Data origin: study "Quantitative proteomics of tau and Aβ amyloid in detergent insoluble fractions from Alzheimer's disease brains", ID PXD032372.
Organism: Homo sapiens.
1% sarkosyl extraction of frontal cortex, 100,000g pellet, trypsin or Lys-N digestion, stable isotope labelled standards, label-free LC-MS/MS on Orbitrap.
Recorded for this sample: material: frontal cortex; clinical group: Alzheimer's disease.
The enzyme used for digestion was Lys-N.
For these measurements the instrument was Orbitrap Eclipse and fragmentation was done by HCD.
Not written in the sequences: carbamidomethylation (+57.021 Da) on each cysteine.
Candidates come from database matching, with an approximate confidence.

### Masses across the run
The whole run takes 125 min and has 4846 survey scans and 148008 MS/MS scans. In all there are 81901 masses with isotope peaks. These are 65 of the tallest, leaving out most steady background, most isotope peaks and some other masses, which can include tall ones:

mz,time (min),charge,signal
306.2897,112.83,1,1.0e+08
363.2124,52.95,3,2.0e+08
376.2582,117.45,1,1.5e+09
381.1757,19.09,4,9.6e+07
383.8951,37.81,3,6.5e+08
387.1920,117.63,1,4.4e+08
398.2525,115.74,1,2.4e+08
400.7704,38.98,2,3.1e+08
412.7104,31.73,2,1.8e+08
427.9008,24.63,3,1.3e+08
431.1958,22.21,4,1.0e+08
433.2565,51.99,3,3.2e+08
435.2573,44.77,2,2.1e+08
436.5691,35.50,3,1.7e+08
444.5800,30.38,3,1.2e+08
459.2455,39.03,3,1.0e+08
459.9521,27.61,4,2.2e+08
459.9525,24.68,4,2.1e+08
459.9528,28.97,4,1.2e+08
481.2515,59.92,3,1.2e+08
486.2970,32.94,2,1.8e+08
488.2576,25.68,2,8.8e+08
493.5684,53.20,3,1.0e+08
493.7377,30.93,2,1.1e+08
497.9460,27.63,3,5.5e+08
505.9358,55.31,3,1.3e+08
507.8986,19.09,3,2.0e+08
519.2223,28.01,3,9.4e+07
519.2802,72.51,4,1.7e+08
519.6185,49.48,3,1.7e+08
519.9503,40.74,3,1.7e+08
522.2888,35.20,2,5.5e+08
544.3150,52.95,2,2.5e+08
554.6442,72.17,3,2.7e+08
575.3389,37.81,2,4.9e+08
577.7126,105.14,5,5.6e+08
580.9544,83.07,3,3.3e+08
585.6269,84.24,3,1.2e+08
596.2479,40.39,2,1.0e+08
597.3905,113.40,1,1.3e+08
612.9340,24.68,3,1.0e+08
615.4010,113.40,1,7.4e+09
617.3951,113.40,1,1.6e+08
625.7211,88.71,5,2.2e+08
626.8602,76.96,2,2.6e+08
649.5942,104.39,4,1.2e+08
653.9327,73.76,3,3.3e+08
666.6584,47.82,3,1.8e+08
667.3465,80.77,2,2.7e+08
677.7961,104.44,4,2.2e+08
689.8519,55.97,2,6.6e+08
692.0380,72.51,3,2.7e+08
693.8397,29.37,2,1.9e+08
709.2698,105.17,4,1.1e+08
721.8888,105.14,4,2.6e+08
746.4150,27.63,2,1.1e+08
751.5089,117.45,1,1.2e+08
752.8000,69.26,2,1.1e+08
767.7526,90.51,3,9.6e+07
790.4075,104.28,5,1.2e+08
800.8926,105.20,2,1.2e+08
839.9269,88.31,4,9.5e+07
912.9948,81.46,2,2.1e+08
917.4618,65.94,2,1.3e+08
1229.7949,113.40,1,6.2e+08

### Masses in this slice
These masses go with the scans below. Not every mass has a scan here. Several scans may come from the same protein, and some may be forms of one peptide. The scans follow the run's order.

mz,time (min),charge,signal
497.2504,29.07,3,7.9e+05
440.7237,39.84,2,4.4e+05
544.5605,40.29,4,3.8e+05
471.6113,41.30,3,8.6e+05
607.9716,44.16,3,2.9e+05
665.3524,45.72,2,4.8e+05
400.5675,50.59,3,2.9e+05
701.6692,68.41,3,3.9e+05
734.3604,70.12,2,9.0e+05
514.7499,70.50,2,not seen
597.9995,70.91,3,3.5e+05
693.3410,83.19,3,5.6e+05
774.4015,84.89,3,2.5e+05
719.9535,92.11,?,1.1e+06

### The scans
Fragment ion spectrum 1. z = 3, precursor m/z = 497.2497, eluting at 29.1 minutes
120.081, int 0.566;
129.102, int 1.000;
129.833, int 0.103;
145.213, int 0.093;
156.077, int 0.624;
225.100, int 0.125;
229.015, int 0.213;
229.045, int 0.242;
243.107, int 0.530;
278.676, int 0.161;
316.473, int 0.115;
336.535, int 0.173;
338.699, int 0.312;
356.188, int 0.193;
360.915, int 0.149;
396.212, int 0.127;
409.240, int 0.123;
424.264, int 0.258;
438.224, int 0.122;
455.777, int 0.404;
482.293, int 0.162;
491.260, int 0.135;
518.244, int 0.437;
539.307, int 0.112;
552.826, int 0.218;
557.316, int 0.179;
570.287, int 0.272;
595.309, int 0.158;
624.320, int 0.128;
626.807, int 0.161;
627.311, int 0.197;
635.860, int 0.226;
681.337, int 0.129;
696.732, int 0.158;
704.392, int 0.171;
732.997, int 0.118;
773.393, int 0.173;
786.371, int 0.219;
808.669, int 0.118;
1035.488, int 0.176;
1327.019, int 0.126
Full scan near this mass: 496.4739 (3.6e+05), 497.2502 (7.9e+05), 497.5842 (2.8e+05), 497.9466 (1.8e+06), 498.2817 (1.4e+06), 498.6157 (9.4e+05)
Putative peptide: KRQGSFSEDVISH
Probability: 99%
Fragment annotation: imm(F) (120.08), y1+ (156.08), y2-H2O+ (225.10), y2+ (243.11), y3+ (356.19), b7++ (396.21), b9++ (518.24), b5-H2O+ (539.31), b5+ (557.32), y5+ (570.29), b11++ (624.32), y12++ (681.34), b6+ (704.39), b7-H2O+ (773.39), y7+ (786.37), b9+ (1035.49)

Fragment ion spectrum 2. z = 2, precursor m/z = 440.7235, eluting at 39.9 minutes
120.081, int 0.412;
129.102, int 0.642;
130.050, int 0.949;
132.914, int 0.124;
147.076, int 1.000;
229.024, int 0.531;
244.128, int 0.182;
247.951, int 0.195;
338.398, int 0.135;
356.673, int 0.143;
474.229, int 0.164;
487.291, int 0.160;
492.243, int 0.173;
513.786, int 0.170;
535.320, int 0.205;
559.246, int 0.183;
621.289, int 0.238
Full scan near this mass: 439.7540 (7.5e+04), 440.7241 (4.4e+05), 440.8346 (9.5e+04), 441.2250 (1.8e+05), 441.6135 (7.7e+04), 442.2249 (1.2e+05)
Putative peptide: KDFTELQ
Probability: 65%
Next best: DKFTELQ [20%]
Another sequence also explains some of the peaks.
Fragment annotation (first sequence): imm(F) (120.08), y1-NH3+ (130.05), y1+ (147.08), b2+ (244.13), b4-H2O+ (474.23), b4+ (492.24), b5+ (621.29)

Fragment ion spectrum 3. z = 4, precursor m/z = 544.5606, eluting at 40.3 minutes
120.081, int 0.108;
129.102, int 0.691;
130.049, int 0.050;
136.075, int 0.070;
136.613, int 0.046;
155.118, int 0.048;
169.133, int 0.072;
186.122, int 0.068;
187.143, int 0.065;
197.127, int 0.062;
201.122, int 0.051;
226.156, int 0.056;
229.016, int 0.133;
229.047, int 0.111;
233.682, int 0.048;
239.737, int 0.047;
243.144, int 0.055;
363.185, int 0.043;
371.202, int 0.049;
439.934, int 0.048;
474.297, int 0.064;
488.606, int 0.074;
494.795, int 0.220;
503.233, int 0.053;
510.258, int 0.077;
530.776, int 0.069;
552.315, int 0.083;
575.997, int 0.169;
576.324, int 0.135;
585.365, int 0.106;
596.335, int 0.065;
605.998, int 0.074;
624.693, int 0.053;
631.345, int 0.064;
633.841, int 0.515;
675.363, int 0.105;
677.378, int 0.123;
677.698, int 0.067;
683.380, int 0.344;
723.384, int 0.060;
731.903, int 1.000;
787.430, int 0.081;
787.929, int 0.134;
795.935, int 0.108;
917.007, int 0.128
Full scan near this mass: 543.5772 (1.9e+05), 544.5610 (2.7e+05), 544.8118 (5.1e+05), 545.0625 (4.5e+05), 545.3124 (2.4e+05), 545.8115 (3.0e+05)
Putative peptide: KTLGGKQPVYDTTIRTGRAL
Probability: 90%
Fragment annotation: imm(Y) (136.08), int. PV-CO (169.13), int. GK (186.12), int. PV (197.13), int. GGK (243.14), int. GGKQ (371.20), y9++ (494.80), y10++ (552.32), b6+ (585.37), y11++ (633.84), y12++ (683.38), y13-NH3++ (723.38), y13++ (731.90), y14-NH3++ (787.43), y14-NH3++ iso1 (787.93), y14++ (795.94), y17++ (917.01)

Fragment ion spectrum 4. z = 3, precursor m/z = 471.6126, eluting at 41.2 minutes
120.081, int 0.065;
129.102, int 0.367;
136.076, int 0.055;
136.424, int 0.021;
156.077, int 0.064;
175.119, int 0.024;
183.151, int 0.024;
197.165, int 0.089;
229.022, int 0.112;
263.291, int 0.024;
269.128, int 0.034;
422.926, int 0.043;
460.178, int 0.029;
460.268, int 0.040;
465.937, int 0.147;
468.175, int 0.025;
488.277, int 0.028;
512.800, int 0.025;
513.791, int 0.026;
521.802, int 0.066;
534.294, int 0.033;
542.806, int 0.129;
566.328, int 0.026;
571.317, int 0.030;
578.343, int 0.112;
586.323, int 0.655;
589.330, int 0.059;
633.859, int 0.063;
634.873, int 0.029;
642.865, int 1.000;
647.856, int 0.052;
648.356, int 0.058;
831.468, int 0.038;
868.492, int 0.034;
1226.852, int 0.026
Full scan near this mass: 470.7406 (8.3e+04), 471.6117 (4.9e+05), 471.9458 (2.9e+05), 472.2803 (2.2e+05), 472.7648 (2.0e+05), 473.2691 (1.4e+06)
Putative peptide: KLSPRELTALRE
Probability: 99%
Fragment annotation: precursor-NH3+++ (465.94), y4+ (488.28), y9-NH3++ (534.29), y9++ (542.81), y5-H2O+ (571.32), y10++ (586.32), y5+ (589.33), y11-H2O++ (633.86), y11++ (642.87), y7+ (831.47)

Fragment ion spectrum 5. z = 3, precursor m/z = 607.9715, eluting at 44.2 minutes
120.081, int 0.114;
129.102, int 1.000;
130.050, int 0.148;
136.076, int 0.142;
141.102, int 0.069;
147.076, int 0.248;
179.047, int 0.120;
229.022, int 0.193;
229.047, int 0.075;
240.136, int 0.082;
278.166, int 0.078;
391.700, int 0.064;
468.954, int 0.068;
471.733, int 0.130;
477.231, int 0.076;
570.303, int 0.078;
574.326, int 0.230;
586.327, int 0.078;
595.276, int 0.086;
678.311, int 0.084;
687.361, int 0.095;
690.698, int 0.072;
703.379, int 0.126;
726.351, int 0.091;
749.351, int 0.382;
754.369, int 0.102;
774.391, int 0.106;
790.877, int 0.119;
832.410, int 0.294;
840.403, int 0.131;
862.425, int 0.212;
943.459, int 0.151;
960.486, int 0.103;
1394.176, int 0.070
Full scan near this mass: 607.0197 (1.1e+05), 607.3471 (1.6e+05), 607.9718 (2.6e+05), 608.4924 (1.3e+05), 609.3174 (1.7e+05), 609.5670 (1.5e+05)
Putative peptide: KEQYEALQEETRVAQ
Probability: 99%
Fragment annotation: y1-NH3+ (130.05), imm(Y) (136.08), y1+ (147.08), b2-H2O+ (240.14), y8-H2O++ (471.73), y5+ (574.33), b5+ (678.31), y6+ (703.38), b6+ (749.35), y7+ (832.41), b7+ (862.43), y8-NH3+ (943.46), y8+ (960.49)

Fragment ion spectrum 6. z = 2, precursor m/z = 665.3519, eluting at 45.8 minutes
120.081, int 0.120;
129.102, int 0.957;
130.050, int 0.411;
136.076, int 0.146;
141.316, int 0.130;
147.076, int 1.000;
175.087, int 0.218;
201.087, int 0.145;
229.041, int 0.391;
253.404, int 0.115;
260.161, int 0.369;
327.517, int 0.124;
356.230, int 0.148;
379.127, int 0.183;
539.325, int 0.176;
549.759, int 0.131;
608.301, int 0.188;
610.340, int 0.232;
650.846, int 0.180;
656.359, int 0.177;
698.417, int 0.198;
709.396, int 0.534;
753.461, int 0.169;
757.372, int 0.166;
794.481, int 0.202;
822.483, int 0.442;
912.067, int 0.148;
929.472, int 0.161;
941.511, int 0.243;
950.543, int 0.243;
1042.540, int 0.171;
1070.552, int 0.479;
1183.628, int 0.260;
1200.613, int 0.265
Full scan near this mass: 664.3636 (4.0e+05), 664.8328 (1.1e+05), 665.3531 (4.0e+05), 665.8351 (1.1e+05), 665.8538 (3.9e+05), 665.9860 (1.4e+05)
Putative peptide: KQVQTLQDELQ
Probability: 99%
Fragment annotation: y1-NH3+ (130.05), y1+ (147.08), y2+ (260.16), b3+ (356.23), precursor-H2O++ (656.36), b6+ (698.42), b8+ (941.51), b9+ (1070.55), b10+ (1183.63)

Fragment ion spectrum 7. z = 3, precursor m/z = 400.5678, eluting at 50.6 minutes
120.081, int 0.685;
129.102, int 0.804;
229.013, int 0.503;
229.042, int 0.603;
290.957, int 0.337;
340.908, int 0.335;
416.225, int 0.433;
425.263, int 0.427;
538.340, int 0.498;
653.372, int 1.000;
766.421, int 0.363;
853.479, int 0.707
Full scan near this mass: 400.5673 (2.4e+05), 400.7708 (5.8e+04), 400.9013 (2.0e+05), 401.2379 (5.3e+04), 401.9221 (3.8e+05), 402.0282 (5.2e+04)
Putative peptide: KAFSIDIIRH
Probability: 90%
Fragment annotation: imm(F) (120.08), b4-H2O+ (416.23), y3+ (425.26), y4+ (538.34), y5+ (653.37), y7+ (853.48)

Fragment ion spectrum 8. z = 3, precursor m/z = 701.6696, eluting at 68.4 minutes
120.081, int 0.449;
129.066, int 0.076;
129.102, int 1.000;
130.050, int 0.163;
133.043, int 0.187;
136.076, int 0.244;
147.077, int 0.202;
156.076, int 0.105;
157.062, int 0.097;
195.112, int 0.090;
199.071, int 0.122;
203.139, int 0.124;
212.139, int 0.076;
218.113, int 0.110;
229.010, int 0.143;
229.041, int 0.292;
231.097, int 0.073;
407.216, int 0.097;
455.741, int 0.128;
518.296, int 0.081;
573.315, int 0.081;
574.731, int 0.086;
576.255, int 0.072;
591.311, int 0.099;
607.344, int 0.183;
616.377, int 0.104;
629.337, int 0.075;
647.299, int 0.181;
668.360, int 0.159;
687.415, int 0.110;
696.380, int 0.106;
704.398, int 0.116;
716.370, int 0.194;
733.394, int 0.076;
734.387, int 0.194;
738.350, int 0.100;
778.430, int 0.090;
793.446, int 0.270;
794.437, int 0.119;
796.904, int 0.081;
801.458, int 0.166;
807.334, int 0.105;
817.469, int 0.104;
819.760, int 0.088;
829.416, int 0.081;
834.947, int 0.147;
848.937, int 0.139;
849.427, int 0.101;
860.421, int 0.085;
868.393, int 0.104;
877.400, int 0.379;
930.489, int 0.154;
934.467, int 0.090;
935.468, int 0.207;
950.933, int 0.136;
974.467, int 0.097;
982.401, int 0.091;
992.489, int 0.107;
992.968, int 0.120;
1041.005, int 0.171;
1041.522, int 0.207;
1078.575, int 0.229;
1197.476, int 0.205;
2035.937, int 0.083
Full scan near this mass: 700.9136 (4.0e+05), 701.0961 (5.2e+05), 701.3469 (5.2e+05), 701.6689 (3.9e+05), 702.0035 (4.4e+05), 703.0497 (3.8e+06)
Putative peptide: KSSDASACSSSEISVKEFLA
Probability: 90%
Fragment annotation: imm(F) (120.08), imm(C(cam)) (133.04), y2+ (203.14), y9++ (518.30), y5+ (607.34), b7+ (647.30), y7+ (793.45), b8+ (807.33), b17-H2O++ (868.39), b17++ (877.40), b18++ (950.93), b12+ (1197.48)

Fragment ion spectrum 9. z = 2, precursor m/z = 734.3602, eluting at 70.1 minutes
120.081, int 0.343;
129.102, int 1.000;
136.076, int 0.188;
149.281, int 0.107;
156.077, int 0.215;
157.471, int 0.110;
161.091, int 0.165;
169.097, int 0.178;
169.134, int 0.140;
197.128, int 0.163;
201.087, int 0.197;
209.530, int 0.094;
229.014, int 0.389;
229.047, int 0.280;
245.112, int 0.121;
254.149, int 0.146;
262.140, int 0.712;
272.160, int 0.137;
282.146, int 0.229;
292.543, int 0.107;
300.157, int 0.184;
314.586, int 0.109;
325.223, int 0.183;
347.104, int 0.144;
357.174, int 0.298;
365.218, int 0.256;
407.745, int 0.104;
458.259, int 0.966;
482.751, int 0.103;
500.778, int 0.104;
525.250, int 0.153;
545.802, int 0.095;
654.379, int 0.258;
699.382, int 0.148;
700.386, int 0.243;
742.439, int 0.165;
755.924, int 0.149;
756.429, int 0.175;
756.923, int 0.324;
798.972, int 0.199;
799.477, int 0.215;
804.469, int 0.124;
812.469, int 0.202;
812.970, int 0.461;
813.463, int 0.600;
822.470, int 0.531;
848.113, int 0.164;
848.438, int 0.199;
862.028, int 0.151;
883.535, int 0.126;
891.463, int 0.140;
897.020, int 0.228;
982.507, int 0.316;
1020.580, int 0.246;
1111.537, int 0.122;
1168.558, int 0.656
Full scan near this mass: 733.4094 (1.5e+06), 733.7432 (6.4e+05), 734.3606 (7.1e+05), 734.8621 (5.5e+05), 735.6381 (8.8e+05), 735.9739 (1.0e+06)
Putative peptide: [Acetyl]-ASVGECPAPVPVKD
Probability: 99%
Fragment annotation: b2+ (201.09), y2-NH3+ (245.11), y2+ (262.14), a3+ (272.16), b3-H2O+ (282.15), b3+ (300.16), int. PVK (325.22), int. GEC (347.10), b4+ (357.17), int. PAPV (365.22), y4+ (458.26), y9-H2O++ (482.75), y6+ (654.38), y8-H2O+ (804.47), y8+ (822.47), y9+ (982.51), y10+ (1111.54), y11+ (1168.56)

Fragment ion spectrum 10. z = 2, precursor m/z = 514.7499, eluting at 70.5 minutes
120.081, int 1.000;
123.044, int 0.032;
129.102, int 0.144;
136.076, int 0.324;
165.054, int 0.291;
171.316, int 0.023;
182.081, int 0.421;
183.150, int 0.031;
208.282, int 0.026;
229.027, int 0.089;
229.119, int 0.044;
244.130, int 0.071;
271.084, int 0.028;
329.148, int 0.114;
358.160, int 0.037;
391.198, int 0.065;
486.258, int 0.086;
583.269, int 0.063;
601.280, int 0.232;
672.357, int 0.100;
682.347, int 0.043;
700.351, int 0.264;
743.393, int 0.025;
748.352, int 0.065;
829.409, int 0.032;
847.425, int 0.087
Putative peptide: KDIEDVFY
Probability: 99%
Fragment annotation: imm(F) (120.08), imm(Y) (136.08), y1+ (182.08), int. DI (229.12), b2+ (244.13), y2+ (329.15), int. DIE (358.16), b4+ (486.26), b5-H2O+ (583.27), b5+ (601.28), a6+ (672.36), b6-H2O+ (682.35), b6+ (700.35), b7-H2O+ (829.41), b7+ (847.43)

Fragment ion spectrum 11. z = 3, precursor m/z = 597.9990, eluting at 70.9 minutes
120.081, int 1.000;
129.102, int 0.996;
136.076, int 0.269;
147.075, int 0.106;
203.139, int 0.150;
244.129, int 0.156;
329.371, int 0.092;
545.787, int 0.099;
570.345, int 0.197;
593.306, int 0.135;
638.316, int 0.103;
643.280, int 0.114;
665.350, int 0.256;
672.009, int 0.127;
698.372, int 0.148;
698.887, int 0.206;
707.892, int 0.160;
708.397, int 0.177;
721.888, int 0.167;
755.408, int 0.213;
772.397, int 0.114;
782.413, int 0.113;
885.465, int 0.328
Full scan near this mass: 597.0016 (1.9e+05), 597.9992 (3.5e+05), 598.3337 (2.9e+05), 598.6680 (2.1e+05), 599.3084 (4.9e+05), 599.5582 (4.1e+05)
Putative peptide: KEQVSEAIKTSQIFLA
Probability: 90%
Fragment annotation: imm(F) (120.08), y2+ (203.14), b12++ (665.35), b13++ (721.89), b8+ (885.47)

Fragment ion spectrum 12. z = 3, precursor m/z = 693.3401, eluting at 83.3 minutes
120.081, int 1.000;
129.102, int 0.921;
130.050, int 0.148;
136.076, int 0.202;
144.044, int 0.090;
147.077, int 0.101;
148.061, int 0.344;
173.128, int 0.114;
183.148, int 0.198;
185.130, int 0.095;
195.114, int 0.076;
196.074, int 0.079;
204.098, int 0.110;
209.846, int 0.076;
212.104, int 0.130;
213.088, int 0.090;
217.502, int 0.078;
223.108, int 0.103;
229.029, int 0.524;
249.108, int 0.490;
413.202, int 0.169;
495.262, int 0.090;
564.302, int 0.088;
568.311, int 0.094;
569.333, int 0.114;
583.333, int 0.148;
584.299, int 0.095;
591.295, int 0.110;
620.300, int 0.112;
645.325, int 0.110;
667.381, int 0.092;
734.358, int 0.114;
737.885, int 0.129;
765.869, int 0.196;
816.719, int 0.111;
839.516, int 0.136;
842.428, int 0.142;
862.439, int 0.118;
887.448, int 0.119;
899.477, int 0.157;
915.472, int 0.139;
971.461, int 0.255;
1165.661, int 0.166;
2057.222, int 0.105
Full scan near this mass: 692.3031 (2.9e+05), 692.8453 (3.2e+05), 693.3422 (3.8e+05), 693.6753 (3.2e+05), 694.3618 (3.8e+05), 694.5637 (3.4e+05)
Putative peptide: KQFHETAEPISDFLSVTE
Probability: 90%
Fragment annotation: b2-H2O++ (120.08), y1-H2O+ (130.05), y1+ (148.06), y2+ (249.11), b7-NH3++ (413.20), b10++ (591.30), b13++ (765.87), b7+ (842.43), b16++ (915.47), b8+ (971.46)

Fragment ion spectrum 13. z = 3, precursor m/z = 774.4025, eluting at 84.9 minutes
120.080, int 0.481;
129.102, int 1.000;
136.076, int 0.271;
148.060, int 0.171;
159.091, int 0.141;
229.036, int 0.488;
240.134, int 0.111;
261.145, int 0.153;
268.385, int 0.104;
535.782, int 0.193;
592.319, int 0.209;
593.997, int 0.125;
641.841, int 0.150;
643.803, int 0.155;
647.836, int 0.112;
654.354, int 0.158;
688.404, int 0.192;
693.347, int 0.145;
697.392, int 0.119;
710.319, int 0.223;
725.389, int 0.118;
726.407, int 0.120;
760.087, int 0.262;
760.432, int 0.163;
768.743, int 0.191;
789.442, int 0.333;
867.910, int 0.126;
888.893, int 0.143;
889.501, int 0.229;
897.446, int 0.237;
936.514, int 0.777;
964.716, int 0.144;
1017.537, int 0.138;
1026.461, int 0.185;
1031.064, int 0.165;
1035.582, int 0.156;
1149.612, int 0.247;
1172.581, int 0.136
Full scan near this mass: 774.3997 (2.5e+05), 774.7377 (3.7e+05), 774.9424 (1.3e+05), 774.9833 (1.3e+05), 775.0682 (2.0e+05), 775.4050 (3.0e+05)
Putative peptide: KASGAPAAADGFQNVFTGRTLLE
Probability: 90%
Fragment annotation: imm(F) (120.08), y1+ (148.06), int. APA (240.13), y2+ (261.15), b14++ (643.80), b8+ (654.35), y6+ (688.40), b15++ (693.35), b9+ (725.39), y7+ (789.44), b11+ (897.45), y8+ (936.51), y9+ (1035.58), y10+ (1149.61), b13+ (1172.58)

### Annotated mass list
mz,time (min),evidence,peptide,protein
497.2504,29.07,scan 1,KRQGSFSEDVISH,MACF1
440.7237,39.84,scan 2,KDFTELQ (uncertain),"MACF1, if the peptide is right"
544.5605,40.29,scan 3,KTLGGKQPVYDTTIRTGRAL,MACF1
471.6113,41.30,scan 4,KLSPRELTALRE,MACF1
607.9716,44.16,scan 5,KEQYEALQEETRVAQ,MACF1
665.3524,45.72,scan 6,KQVQTLQDELQ,MACF1
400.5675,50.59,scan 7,KAFSIDIIRH,MACF1
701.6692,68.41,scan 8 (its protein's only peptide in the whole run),KSSDASACSSSEISVKEFLA,PRKACB (rests on one peptide)
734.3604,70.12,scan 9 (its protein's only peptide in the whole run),[Acetyl]-ASVGECPAPVPVKD,ATP5MF (rests on one peptide)
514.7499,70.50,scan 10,KDIEDVFY,SRSF1
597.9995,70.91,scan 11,KEQVSEAIKTSQIFLA,MACF1
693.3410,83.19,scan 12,KQFHETAEPISDFLSVTE,MACF1
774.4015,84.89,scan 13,KASGAPAAADGFQNVFTGRTLLE,FMN2
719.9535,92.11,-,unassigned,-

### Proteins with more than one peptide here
- Scans 1, 3, 4, 5, 6, 7, 11 and 12: 8 peptides of Microtubule-actin cross-linking factor 1, isoforms 1/2/3/4/5 (MACF1, Q9UPN3). These scans cover residues 1478-1493, 3690-3701, 3707-3721, 3875-3885, 3923-3935, 5456-5473, 5715-5724 and 6599-6618 of its 7388 residues. Scan 2 may belong here too.